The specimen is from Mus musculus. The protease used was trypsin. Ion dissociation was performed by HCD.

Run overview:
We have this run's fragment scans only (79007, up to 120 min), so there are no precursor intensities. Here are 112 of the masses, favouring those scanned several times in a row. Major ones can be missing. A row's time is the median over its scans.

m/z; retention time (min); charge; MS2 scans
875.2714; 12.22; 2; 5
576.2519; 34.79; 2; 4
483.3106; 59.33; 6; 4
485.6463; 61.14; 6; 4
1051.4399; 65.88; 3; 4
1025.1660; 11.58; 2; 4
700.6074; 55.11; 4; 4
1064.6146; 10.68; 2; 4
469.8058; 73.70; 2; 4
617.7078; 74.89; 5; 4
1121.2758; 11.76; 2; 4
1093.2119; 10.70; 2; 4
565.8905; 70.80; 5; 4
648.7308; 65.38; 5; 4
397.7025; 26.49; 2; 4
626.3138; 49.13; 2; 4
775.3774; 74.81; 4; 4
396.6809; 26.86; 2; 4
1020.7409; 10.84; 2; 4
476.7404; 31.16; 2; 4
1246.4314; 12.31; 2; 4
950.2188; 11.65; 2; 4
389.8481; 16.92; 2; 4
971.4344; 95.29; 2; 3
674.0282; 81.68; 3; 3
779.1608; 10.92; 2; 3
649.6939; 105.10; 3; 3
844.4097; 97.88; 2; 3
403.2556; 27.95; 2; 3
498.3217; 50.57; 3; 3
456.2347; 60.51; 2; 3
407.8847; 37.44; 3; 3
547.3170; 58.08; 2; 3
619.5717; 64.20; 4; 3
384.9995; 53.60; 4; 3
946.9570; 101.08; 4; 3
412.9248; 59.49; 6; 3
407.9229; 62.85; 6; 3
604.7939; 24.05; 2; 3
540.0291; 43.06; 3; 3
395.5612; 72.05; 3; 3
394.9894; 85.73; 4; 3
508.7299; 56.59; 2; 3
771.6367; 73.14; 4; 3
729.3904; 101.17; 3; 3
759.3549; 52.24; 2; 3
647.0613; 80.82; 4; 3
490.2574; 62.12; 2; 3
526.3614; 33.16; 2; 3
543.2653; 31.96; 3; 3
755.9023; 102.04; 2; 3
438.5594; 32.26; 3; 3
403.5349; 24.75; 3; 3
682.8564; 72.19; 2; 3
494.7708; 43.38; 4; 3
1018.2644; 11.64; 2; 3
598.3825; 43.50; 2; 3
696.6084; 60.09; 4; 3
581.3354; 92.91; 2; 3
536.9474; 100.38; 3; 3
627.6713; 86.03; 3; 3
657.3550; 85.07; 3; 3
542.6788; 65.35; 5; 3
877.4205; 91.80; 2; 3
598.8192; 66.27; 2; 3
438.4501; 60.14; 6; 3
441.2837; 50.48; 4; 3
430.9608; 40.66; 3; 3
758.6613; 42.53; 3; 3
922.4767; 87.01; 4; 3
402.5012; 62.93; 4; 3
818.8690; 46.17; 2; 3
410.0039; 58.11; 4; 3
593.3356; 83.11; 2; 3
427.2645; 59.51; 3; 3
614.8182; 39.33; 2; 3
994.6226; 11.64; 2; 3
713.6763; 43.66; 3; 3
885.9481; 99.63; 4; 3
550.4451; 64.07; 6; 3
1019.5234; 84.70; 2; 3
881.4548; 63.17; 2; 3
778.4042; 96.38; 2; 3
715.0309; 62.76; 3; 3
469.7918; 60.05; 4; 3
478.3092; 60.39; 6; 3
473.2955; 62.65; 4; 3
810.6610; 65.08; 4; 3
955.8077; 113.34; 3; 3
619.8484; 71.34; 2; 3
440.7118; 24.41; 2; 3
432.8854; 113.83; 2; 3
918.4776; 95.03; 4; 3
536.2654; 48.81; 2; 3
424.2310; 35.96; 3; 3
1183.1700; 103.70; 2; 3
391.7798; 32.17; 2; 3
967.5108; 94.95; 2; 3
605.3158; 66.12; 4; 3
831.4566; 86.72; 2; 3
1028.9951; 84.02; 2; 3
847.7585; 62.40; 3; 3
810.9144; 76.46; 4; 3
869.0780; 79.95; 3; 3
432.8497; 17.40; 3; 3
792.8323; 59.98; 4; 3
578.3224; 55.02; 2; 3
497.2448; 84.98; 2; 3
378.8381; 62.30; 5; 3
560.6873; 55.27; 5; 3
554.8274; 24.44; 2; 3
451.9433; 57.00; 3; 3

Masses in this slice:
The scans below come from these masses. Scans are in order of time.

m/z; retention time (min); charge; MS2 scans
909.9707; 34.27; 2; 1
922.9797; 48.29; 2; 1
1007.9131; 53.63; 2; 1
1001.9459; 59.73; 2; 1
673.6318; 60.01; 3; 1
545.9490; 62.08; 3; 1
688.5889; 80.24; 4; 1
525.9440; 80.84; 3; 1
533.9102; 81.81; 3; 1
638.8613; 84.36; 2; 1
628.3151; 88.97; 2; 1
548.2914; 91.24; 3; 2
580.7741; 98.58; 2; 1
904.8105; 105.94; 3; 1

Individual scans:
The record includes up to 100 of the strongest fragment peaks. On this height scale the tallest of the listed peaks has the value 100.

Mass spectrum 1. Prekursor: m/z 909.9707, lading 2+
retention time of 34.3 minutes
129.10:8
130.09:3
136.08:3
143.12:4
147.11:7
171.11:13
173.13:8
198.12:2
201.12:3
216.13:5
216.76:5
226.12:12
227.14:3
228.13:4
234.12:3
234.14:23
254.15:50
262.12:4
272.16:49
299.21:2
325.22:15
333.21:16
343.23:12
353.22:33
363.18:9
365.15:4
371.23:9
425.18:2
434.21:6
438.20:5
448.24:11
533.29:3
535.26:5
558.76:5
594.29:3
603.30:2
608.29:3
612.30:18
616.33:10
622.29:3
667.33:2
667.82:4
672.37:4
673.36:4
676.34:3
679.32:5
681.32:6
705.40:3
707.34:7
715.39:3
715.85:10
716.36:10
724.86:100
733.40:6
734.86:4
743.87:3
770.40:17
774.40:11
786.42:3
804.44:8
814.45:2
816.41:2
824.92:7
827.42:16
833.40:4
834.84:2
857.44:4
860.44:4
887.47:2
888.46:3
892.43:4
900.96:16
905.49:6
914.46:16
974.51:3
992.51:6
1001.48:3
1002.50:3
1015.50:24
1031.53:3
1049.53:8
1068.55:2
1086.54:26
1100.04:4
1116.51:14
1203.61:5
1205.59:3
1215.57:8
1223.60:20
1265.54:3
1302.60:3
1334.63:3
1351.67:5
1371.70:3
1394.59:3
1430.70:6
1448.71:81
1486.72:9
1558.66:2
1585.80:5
Top hit: VATVPQHATSGPGPADVSK
ID confidence: 99%
Annotation: y1+ +K = 147.11 | y2+ +S = 234.14 | y3+ +V = 333.21 | y4+ +D = 448.24 | y6+ +PA = 616.33 | y7+ +G = 673.36 | y8+ +P = 770.40 | y9+ +G = 827.42 | y10+ +S = 914.46 | y11+ +T = 1015.50 | y12+ +A = 1086.54 | y13+ +H = 1223.60 | y13++ = 612.30 | y14+ +Q = 1351.67 | y14++ = 676.34 | y15+ +P = 1448.71 | y15++ = 724.86 | y16++ +V = 774.40 | y17++ +T = 824.92 | y18++ +A = 860.44 | b2+ +VA = 171.11 | b3+ +T = 272.16 | b4+ +V = 371.23 | b7+ +PQH = 733.40 | b8+ +A = 804.44 | b10+ +TS = 992.51 | b11+ +G = 1049.53 | b13+ +PG = 1203.61 | b15+ +PA = 1371.70 | b16+ +D = 1486.72 | b16++ = 743.87 | b17+ +V = 1585.80 | y1-H2O+ = 129.10 | y1-NH3+ = 130.09 | y2-H2O+ = 216.13 | y12-NH3++ = 535.26 | y13-H2O+ = 1205.59 | y13-H2O++ = 603.30 | y14-NH3+ = 1334.63 | y14-H2O++ = 667.33 | y14-NH3++ = 667.82 | y15-H2O+ = 1430.70 | y15-H2O++ = 715.85 | y17-NH3++ = 816.41 | b3-H2O+ = 254.15 | b4-H2O+ = 353.22 | b7-H2O+ = 715.39 | b8-H2O+ = 786.42 | b9-H2O+ = 887.47 | b9-NH3+ = 888.46 | b10-H2O+ = 974.51 | b11-H2O+ = 1031.53 | b16-H2O++ = 734.86 | a2+ = 143.12 | a4+ = 343.23 | a7+ = 705.40 | precursor-H2O++ = 900.96 | int(TV-CO) = 173.13 | int(PQ-CO) = 198.12 | int(TV) = 201.12 | int(PQ) = 226.12 | int(PQH) = 363.18 | int(PQHA) = 434.21 | int(PGPAD) = 438.20 | int(PQHATS) = 622.29 | y15-H2O++ isotope = 716.36

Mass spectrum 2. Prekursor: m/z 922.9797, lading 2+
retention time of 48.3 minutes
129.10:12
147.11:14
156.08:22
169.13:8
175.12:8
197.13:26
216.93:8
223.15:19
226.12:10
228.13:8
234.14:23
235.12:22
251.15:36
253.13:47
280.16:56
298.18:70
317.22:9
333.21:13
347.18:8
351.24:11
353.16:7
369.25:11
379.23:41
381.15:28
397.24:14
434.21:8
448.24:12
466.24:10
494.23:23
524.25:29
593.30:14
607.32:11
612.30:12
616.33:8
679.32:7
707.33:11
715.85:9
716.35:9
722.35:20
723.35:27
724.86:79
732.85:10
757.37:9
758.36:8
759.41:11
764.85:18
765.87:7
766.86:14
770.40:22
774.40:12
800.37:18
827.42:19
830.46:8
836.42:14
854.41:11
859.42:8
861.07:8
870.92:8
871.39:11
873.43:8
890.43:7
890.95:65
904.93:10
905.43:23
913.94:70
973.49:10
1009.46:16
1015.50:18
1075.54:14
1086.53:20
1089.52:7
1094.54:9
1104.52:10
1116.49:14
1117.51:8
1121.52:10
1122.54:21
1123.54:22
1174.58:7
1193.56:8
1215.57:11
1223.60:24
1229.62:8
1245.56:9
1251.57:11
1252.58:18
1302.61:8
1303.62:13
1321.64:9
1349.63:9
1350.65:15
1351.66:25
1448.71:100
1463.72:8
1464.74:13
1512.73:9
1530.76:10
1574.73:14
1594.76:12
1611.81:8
Compared with scan 1, the neutral mass is about 26.02 Da heavier. Recurring here: scan 1's y11+, y12+, y13+, y13++, y14+, y15+, y15++ and y16++. Moved by the same mass: scan 1's b2+ to 197.13, b3+ to 298.18, b4+ to 397.24, b7+ to 759.41, b8+ to 830.46.
Top hit: (+26)-VATVPQHATSGPGPADVSK
ID confidence: 70%
Annotation: y1+ +K = 147.11 | y2+ +S = 234.14 | y3+ +V = 333.21 | y4+ +D = 448.24 | y6+ +PA = 616.33 | y8+ +PG = 770.40 | y9+ +G = 827.42 | y11+ +TS = 1015.50 | y12+ +A = 1086.53 | y13+ +H = 1223.60 | y13++ = 612.30 | y14+ +Q = 1351.66 | y15+ +P = 1448.71 | y15++ = 724.86 | y16++ +V = 774.40 | b2+ +(+26)-VA = 197.13 | b3+ +T = 298.18 | b4+ +V = 397.24 | b7+ +PQH = 759.41 | b8+ +A = 830.46 | b11+ +TSG = 1075.54 | b13+ +PG = 1229.62 | b16+ +PAD = 1512.73 | b17+ +V = 1611.81 | y1-H2O+ = 129.10 | y15-H2O++ = 715.85 | y15-NH3++ = 716.35 | y16-NH3+ = 1530.76 | y16-NH3++ = 765.87 | b3-H2O+ = 280.16 | b4-H2O+ = 379.23 | b17-NH3+ = 1594.76 | a2+ = 169.13 | a4+ = 369.25 | int(PQ) = 226.12 | int(PQHA) = 434.21

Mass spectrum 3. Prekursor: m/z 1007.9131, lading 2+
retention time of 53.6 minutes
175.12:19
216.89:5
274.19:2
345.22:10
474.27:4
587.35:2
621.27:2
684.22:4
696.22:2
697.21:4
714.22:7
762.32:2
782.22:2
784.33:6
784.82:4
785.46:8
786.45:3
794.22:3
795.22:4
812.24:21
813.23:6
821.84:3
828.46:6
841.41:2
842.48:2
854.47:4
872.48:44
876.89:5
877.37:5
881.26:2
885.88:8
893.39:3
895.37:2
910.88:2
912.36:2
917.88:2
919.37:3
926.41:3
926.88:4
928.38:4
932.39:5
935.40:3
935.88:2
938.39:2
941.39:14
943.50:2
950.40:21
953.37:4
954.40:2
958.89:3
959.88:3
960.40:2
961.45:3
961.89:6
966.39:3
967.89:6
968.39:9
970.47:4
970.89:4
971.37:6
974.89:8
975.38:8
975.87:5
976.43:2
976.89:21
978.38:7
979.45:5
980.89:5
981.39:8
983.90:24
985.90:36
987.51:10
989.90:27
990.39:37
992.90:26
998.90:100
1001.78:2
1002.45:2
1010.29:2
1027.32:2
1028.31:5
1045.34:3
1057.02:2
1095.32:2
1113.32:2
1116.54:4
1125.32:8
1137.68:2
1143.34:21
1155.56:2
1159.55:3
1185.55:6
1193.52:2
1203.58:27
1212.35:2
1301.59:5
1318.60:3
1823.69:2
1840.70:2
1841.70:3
Top hit: no confident match

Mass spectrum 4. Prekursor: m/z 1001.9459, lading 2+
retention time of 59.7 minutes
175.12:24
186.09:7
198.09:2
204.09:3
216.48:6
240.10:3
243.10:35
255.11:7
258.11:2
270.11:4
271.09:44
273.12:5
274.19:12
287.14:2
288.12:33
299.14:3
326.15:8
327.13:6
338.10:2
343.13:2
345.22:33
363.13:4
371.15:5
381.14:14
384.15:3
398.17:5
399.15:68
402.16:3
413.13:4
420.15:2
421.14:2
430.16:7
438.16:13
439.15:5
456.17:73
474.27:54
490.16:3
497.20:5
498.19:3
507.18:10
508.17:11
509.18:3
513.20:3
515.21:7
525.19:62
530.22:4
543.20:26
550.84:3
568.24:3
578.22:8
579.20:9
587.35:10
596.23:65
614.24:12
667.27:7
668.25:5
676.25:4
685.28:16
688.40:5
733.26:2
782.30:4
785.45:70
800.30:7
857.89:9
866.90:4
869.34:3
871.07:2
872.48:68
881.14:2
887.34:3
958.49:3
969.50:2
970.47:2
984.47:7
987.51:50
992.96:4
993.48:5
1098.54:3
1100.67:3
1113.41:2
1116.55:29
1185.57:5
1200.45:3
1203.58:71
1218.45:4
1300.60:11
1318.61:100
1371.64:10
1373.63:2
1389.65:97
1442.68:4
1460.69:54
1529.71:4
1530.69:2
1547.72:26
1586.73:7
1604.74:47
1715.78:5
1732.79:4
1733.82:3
Top hit: (+26)-DEQGSAADSEDSPTIEAVR
ID confidence: 85%
Annotation: y1+ +R = 175.12 | y2+ +V = 274.19 | y3+ +A = 345.22 | y4+ +E = 474.27 | y5+ +I = 587.35 | y6+ +T = 688.40 | y7+ +P = 785.45 | y8+ +S = 872.48 | y9+ +D = 987.51 | y10+ +E = 1116.55 | y11+ +S = 1203.58 | y12+ +D = 1318.61 | y13+ +A = 1389.65 | y14+ +A = 1460.69 | y15+ +S = 1547.72 | y16+ +G = 1604.74 | y17+ +Q = 1732.79 | y17++ = 866.90 | b2+ +(+26)-DE = 271.09 | b3+ +Q = 399.15 | b4+ +G = 456.17 | b5+ +S = 543.20 | b6+ +A = 614.24 | b7+ +A = 685.28 | b8+ +D = 800.30 | b9+ +S = 887.34 | y9-H2O+ = 969.50 | y10-H2O+ = 1098.54 | y11-H2O+ = 1185.57 | y12-H2O+ = 1300.60 | y13-H2O+ = 1371.64 | y14-H2O+ = 1442.68 | y15-H2O+ = 1529.71 | y15-NH3+ = 1530.69 | y16-H2O+ = 1586.73 | y17-NH3+ = 1715.78 | y17-H2O++ = 857.89 | b3-H2O+ = 381.14 | b4-H2O+ = 438.16 | b5-H2O+ = 525.19 | b6-H2O+ = 596.23 | b7-H2O+ = 667.27 | b7-NH3+ = 668.25 | b8-H2O+ = 782.30 | a2+ = 243.10 | a3+ = 371.15 | a5+ = 515.21 | int(QG) = 186.09 | int(EQ-H2O) = 240.10 | int(QGS-H2O) = 255.11 | int(EQ) = 258.11 | int(QGS) = 273.12 | int(GSAA) = 287.14 | int(EQGS) = 402.16

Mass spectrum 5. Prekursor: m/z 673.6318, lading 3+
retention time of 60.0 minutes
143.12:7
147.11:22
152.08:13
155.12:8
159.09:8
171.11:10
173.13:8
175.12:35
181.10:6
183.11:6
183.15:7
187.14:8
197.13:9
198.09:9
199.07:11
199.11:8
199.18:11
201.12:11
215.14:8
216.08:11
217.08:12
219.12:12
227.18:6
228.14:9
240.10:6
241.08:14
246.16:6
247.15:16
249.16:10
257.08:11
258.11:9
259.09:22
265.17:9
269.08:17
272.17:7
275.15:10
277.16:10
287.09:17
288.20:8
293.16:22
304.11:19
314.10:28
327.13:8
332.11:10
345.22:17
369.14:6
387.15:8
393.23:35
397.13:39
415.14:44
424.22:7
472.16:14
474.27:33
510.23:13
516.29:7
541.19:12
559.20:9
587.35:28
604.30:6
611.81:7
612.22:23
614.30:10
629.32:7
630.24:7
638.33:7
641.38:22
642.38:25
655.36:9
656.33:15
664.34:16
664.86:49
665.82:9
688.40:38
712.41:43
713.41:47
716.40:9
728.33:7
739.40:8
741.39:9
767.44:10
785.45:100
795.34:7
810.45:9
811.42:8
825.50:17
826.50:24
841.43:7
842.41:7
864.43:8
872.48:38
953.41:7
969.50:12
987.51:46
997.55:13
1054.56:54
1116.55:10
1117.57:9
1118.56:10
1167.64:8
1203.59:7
Compared with scan 4, the neutral mass is about 16.00 Da heavier. The peaks in common include scan 4's y4+, y5+, y6+, y7+, y8+, y9+, y10+ and y11+. Moved by the same mass: scan 4's b2+ to 287.09, b3+ to 415.14, b4+ to 472.16, b5+ to 559.20, b6+ to 630.24.
Top hit: (ac)-DEQGSAADSEDSPTIEAVR
ID confidence: 85%
Annotation: y1+ +R = 175.12 | y3+ +AV = 345.22 | y4+ +E = 474.27 | y5+ +I = 587.35 | y6+ +T = 688.40 | y7+ +P = 785.45 | y7++ = 393.23 | y8+ +S = 872.48 | y9+ +D = 987.51 | y10+ +E = 1116.55 | y11+ +S = 1203.59 | b2+ +(ac)-DE = 287.09 | b3+ +Q = 415.14 | b4+ +G = 472.16 | b5+ +S = 559.20 | b6+ +A = 630.24 | y7-H2O+ = 767.44 | y9-H2O+ = 969.50 | b2-H2O+ = 269.08 | b3-H2O+ = 397.13 | b5-H2O+ = 541.19 | b6-H2O+ = 612.22 | a2+ = 259.09 | a3+ = 387.15 | int(AAD) = 258.11 | int(DSE-H2O) = 314.10 | int(DSE) = 332.11

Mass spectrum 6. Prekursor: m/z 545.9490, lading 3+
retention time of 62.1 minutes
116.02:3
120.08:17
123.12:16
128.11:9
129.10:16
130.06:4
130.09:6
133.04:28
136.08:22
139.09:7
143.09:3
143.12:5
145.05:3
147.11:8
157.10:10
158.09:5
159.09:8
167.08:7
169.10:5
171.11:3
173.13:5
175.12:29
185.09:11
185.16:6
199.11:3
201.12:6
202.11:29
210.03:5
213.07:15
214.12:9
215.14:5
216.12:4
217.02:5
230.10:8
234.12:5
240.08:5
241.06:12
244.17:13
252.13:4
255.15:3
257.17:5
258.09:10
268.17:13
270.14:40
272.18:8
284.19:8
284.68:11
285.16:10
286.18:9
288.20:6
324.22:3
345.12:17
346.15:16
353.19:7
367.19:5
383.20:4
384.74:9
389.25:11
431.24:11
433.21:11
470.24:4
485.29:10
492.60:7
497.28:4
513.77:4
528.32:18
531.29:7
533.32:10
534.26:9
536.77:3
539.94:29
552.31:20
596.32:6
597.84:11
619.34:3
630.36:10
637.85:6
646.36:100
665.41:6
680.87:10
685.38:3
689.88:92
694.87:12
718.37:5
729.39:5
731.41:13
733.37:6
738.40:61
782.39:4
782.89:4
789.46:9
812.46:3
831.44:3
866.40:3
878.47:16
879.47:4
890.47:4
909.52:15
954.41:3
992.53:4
Top hit: C(cam)PSPERPFLYTLR
ID confidence: 99%
Annotation: y1+ +R = 175.12 | y2+ +L = 288.20 | y3+ +T = 389.25 | y4+ +Y = 552.31 | y6+ +FL = 812.46 | y7+ +P = 909.52 | y8++ +R = 533.32 | y9++ +E = 597.84 | y10++ +P = 646.36 | y10+++ = 431.24 | y11++ +S = 689.88 | y12++ +P = 738.40 | y12+++ = 492.60 | b2+ +C(cam)P = 258.09 | b3+ +S = 345.12 | y1-NH3+ = 158.09 | y10-NH3++ = 637.85 | y11-H2O++ = 680.87 | y12-H2O++ = 729.39 | b2-H2O+ = 240.08 | b8-NH3+ = 954.41 | a1+ = 133.04 | a2+ = 230.10 | precursor-H2O+++ = 539.94 | int(PS-CO) = 157.10 | int(PS-H2O) = 167.08 | int(PS) = 185.09 | int(TL) = 215.14 | int(PER) = 383.20 | int(SPER) = 470.24 | imm F = 120.08 | imm Y = 136.08

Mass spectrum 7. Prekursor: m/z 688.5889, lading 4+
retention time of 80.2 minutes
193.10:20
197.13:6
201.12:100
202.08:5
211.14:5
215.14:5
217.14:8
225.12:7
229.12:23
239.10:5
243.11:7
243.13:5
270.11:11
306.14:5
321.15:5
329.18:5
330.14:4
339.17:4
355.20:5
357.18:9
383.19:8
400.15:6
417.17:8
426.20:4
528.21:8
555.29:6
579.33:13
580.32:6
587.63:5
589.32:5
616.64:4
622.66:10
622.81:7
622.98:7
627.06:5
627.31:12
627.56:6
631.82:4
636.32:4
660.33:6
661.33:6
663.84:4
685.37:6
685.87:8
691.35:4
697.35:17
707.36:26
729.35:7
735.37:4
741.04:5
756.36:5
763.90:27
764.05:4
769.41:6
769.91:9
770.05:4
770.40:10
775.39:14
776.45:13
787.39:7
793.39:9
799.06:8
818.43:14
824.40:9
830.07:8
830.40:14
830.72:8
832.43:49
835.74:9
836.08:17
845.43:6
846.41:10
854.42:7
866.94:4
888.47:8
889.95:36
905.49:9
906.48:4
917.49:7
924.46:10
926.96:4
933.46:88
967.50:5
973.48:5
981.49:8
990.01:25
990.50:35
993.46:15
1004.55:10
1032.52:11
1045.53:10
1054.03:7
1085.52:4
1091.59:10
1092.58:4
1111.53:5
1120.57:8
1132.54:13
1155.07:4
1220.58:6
Top hit: DLQSSNQLSDHISSLFREDQIYR
ID confidence: 99%
Annotation: y4+ = 579.33 | y10++ = 663.84 | y11++ +S = 707.36 | y12++ +I = 763.90 | y13++ +H = 832.43 | y13+++ = 555.29 | y14++ +D = 889.95 | y15++ +S = 933.46 | y15+++ = 622.66 | y16++ +L = 990.01 | y16+++ = 660.33 | y17++ +Q = 1054.03 | y18+++ +N = 741.04 | y19+++ +S = 770.05 | y20+++ +S = 799.06 | b2+ +DL = 229.12 | b3+ +Q = 357.18 | y2-NH3+ = 321.15 | y15-H2O++ = 924.46 | y16-NH3++ = 981.49 | y17-NH3++ = 1045.53 | b3-H2O+ = 339.17 | b4-H2O+ = 426.20 | a2+ = 201.12 | a3+ = 329.18 | int(SN) = 202.08 | int(NQ) = 243.11 | int(SNQ) = 330.14

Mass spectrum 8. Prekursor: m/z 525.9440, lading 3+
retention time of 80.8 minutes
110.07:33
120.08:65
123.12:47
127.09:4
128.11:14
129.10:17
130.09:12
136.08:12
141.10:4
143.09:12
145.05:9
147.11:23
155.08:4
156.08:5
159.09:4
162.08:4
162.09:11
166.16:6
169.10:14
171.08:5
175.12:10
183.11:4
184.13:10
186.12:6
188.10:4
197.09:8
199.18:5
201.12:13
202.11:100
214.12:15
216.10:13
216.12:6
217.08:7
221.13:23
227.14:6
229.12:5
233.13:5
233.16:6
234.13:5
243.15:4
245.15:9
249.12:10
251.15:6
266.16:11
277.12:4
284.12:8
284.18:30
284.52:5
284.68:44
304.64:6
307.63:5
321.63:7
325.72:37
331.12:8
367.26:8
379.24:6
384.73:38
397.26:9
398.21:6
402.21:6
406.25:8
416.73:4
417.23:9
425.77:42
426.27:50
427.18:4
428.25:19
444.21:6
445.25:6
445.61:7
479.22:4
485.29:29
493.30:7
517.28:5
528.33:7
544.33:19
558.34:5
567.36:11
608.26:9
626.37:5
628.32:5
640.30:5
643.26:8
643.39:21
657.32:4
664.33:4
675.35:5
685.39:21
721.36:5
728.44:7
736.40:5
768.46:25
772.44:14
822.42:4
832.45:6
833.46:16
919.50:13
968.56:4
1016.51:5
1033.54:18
Top hit: VNTDINFEVFIHK
ID confidence: 99%
Annotation: y1+ +K = 147.11 | y2+ +H = 284.18 | y3+ +I = 397.26 | y4+ +F = 544.33 | y5+ +V = 643.39 | y6+ +E = 772.44 | y7+ +F = 919.50 | y8+ +N = 1033.54 | y8++ = 517.28 | b2+ +VN = 214.12 | b6+ = 657.32 | y1-H2O+ = 129.10 | y1-NH3+ = 130.09 | y2-H2O+ = 266.16 | y3-H2O+ = 379.24 | y5-NH3+ = 626.37 | y8-NH3+ = 1016.51 | b2-NH3+ = 197.09 | b6-NH3+ = 640.30 | a2+ = 186.12 | int(NTD) = 331.12 | int(NTDI) = 444.21 | imm H = 110.07 | imm F = 120.08

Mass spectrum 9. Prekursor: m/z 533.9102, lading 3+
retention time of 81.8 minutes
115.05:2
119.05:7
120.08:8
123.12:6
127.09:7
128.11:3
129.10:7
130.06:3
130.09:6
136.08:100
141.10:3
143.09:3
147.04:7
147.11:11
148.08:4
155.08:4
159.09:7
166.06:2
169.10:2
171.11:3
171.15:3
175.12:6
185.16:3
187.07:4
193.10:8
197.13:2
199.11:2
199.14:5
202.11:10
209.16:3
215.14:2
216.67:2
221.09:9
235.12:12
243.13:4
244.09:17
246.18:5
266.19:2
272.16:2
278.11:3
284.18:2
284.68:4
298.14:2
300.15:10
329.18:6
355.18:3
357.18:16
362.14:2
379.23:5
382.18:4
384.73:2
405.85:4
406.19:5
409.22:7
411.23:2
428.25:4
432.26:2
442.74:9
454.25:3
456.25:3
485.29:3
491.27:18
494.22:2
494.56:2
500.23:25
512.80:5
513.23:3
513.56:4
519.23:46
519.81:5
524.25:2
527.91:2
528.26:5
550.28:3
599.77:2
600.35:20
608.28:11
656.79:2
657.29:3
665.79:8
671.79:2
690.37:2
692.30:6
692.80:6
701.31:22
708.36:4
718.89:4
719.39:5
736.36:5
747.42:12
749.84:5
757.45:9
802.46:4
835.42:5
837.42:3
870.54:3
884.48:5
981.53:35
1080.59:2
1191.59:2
Top hit: unidentified

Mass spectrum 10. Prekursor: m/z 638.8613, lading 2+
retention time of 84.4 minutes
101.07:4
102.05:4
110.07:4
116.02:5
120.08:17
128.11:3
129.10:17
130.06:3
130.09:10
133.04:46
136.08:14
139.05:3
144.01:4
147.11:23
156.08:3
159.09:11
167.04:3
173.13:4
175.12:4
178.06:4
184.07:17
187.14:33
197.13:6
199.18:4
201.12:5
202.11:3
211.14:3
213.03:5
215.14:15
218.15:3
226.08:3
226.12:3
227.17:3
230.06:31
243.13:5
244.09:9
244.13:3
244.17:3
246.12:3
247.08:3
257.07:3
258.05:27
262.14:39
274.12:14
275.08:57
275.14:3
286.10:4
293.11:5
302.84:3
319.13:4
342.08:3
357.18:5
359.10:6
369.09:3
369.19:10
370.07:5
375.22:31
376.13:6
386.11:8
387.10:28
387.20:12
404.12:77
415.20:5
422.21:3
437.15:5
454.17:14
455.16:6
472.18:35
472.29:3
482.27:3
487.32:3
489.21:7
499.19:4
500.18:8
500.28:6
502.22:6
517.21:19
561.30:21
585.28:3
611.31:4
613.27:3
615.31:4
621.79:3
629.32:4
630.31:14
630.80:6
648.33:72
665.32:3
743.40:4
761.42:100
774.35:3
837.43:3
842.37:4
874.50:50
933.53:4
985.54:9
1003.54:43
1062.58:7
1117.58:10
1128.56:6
Top hit: TIEGFEILVQK
ID confidence: 90%
Annotation: y1+ +K = 147.11 | y4+ +LVQ = 487.32 | y8+ = 933.53 | y9+ +E = 1062.58 | b2+ +TI = 215.14 | y1-H2O+ = 129.10 | y1-NH3+ = 130.09 | b2-H2O+ = 197.13 | a2+ = 187.14 | imm Q = 101.07 | imm E = 102.05 | imm F = 120.08
Further peaks fit a co-eluting peptide: C(cam)NEIISWLDK (2+), giving y2+ = 262.14 | b2+ = 275.08 | y3+ = 375.22 | b3+ = 404.12 | b4+ = 517.21 | y4+ = 561.30 | y5+ = 648.33 | y6+ = 761.42 | y7+ = 874.50 | y8+ = 1003.54 | y9+ = 1117.58

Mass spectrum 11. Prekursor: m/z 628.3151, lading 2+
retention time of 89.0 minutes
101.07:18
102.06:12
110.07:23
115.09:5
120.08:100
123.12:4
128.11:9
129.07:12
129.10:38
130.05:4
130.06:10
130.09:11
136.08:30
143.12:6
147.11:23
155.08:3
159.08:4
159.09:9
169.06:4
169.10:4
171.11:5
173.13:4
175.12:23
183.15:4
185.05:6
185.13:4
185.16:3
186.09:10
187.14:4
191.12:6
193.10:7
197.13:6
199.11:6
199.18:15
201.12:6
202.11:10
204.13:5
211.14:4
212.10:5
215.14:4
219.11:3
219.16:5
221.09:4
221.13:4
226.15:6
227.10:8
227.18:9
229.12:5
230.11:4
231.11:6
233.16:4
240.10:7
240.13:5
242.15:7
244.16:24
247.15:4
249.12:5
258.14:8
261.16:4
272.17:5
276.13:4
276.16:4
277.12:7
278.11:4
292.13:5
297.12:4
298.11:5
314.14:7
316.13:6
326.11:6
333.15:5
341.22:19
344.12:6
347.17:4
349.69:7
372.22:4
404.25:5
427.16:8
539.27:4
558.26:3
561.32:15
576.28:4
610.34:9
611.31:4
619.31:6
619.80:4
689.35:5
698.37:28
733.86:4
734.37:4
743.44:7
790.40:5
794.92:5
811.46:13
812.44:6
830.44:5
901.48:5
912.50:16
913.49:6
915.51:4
Top hit: (ac)-DWTIHSWIR
ID confidence: 60%
Annotation: y1+ +R = 175.12 | y4+ +SWI = 561.32 | y5+ +H = 698.37 | y5++ = 349.69 | y6+ +I = 811.46 | y7+ +T = 912.50 | b2+ +(ac)-DW = 344.12 | b4+ +TI = 558.26 | b2-H2O+ = 326.11 | b3-H2O+ = 427.16 | a1+ = 130.05 | a2+ = 316.13 | precursor-H2O++ = 619.31 | precursor-NH3++ = 619.80 | imm H = 110.07 | imm W = 159.09

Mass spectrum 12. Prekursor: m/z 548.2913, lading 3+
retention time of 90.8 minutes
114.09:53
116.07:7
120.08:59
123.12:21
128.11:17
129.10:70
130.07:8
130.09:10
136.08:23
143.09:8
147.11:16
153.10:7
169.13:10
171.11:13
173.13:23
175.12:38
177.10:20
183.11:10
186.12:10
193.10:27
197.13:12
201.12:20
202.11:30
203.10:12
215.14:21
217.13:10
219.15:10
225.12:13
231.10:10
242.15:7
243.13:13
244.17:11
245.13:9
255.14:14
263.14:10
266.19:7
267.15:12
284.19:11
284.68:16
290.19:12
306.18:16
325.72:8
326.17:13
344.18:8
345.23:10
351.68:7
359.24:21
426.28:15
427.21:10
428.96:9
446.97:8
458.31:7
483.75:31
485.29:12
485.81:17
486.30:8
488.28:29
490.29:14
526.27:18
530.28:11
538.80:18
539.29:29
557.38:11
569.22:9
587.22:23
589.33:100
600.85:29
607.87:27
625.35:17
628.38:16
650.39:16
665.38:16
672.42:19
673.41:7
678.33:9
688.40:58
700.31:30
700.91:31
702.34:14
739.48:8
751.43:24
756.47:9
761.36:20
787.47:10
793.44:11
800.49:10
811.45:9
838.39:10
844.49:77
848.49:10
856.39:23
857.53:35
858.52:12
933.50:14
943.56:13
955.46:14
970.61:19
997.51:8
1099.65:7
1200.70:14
Top hit: GPSGGAC(cam)IVGVVTELAR
ID confidence: 99%
Annotation: y1+ +R = 175.12 | y3+ +LA = 359.24 | y4+ +E = 488.28 | y5+ +T = 589.33 | y6+ +V = 688.40 | y7+ +V = 787.47 | y8+ +G = 844.49 | y9+ +V = 943.56 | b7+ = 587.22 | b8+ +I = 700.31 | b10+ +VG = 856.39 | b11+ +V = 955.46 | b7-H2O+ = 569.22 | b10-H2O+ = 838.39 | int(TEL-H2O) = 326.17 | int(TEL) = 344.18

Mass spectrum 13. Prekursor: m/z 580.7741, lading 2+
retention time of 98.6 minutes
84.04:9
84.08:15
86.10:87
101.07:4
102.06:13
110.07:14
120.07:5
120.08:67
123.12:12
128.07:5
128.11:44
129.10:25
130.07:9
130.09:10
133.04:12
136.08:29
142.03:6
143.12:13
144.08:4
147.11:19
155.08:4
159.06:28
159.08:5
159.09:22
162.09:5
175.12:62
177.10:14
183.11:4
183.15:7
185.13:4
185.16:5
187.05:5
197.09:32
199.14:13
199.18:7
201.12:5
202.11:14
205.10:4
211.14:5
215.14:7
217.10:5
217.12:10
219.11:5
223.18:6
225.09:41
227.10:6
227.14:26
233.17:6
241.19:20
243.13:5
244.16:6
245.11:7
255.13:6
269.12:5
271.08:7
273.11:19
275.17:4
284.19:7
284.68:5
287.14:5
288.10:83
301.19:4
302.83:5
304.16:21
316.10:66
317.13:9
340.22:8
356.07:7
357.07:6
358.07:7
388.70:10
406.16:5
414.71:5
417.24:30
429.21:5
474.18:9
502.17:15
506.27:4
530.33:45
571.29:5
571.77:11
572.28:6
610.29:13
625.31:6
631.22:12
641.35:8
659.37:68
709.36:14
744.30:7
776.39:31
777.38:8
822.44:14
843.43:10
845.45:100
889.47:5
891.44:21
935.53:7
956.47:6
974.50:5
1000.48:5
Top hit: (+26)-C(cam)EWELLER
ID confidence: 90%
Annotation: y1+ +R = 175.12 | y2+ +E = 304.16 | y3+ +L = 417.24 | y4+ +L = 530.33 | y5+ +E = 659.37 | y6+ +W = 845.45 | y7+ +E = 974.50 | b1+ +(+26)-C(cam) = 187.05 | b2+ +E = 316.10 | b3+ +W = 502.17 | b4+ +E = 631.22 | b5+ +L = 744.30 | y2-NH3+ = 287.14 | y5-H2O+ = 641.35 | y6-NH3++ = 414.71 | y7-H2O+ = 956.47 | a1+ = 159.06 | a2+ = 288.10 | a3+ = 474.18 | precursor-H2O++ = 571.77 | int(EL-CO) = 215.14 | int(EL) = 243.13 | int(WEL) = 429.21 | imm E-H2O = 84.04 | imm L/I = 86.10 | imm E = 102.06 | imm C(cam) = 133.04 | imm W = 159.09

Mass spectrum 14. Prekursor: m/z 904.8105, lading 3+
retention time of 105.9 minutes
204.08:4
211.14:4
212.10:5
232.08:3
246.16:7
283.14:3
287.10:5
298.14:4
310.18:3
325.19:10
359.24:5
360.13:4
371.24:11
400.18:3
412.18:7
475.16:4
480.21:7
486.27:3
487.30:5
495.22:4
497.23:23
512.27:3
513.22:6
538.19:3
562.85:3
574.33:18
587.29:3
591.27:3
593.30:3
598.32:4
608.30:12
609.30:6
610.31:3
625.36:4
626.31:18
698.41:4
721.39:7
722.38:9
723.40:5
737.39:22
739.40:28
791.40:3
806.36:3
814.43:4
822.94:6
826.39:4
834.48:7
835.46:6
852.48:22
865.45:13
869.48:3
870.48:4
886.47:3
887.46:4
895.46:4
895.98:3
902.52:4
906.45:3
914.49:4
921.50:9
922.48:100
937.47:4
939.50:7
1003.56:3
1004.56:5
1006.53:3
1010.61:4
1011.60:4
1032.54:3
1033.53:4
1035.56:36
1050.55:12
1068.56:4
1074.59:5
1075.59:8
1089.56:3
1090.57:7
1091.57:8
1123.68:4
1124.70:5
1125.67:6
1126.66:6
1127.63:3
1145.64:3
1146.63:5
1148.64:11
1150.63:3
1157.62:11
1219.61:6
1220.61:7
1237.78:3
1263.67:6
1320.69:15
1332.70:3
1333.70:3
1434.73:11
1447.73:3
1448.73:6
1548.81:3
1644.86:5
Top hit: NPAETLLLSEPLNGDLLGQYSQLAR
ID confidence: 99%
Annotation: y2+ +AR = 246.16 | y3+ +L = 359.24 | y4+ +Q = 487.30 | y5+ +S = 574.33 | y6+ +Y = 737.39 | y7+ +Q = 865.45 | y8+ +G = 922.48 | y9+ +L = 1035.56 | y10+ +L = 1148.64 | y11+ +D = 1263.67 | y12+ +G = 1320.69 | y13+ +N = 1434.73 | y15+ +PL = 1644.86 | y15++ = 822.94 | y16++ +E = 887.46 | b2+ +NP = 212.10 | b3+ +A = 283.14 | b4+ +E = 412.18 | b6+ +TL = 626.31 | b7+ +L = 739.40 | b8+ +L = 852.48 | b10+ +SE = 1068.56 | y15-NH3++ = 814.43 | b5-H2O+ = 495.22 | b6-H2O+ = 608.30 | b7-H2O+ = 721.39 | b7-NH3+ = 722.38 | b8-H2O+ = 834.48 | b8-NH3+ = 835.46 | b9-H2O+ = 921.50 | b10-H2O+ = 1050.55 | a6+ = 598.32 | int(PL) = 211.14 | int(NGD) = 287.10 | int(PAE) = 298.14 | int(PLN) = 325.19 | int(PLNGD) = 497.23 | int(PAETL) = 512.27 | int(PAETLL) = 625.36

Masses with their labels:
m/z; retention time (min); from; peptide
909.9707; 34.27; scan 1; VATVPQHATSGPGPADVSK
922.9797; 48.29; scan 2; (+26)-VATVPQHATSGPGPADVSK (uncertain)
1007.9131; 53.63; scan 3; unknown
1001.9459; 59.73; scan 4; (+26)-DEQGSAADSEDSPTIEAVR
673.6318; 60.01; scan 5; (ac)-DEQGSAADSEDSPTIEAVR
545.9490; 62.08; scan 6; C(cam)PSPERPFLYTLR
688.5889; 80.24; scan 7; DLQSSNQLSDHISSLFREDQIYR
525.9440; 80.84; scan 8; VNTDINFEVFIHK
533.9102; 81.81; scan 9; unknown
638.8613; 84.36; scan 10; TIEGFEILVQK
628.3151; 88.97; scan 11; (ac)-DWTIHSWIR (uncertain)
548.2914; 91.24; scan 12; GPSGGAC(cam)IVGVVTELAR
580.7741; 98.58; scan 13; (+26)-C(cam)EWELLER
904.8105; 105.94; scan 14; NPAETLLLSEPLNGDLLGQYSQLAR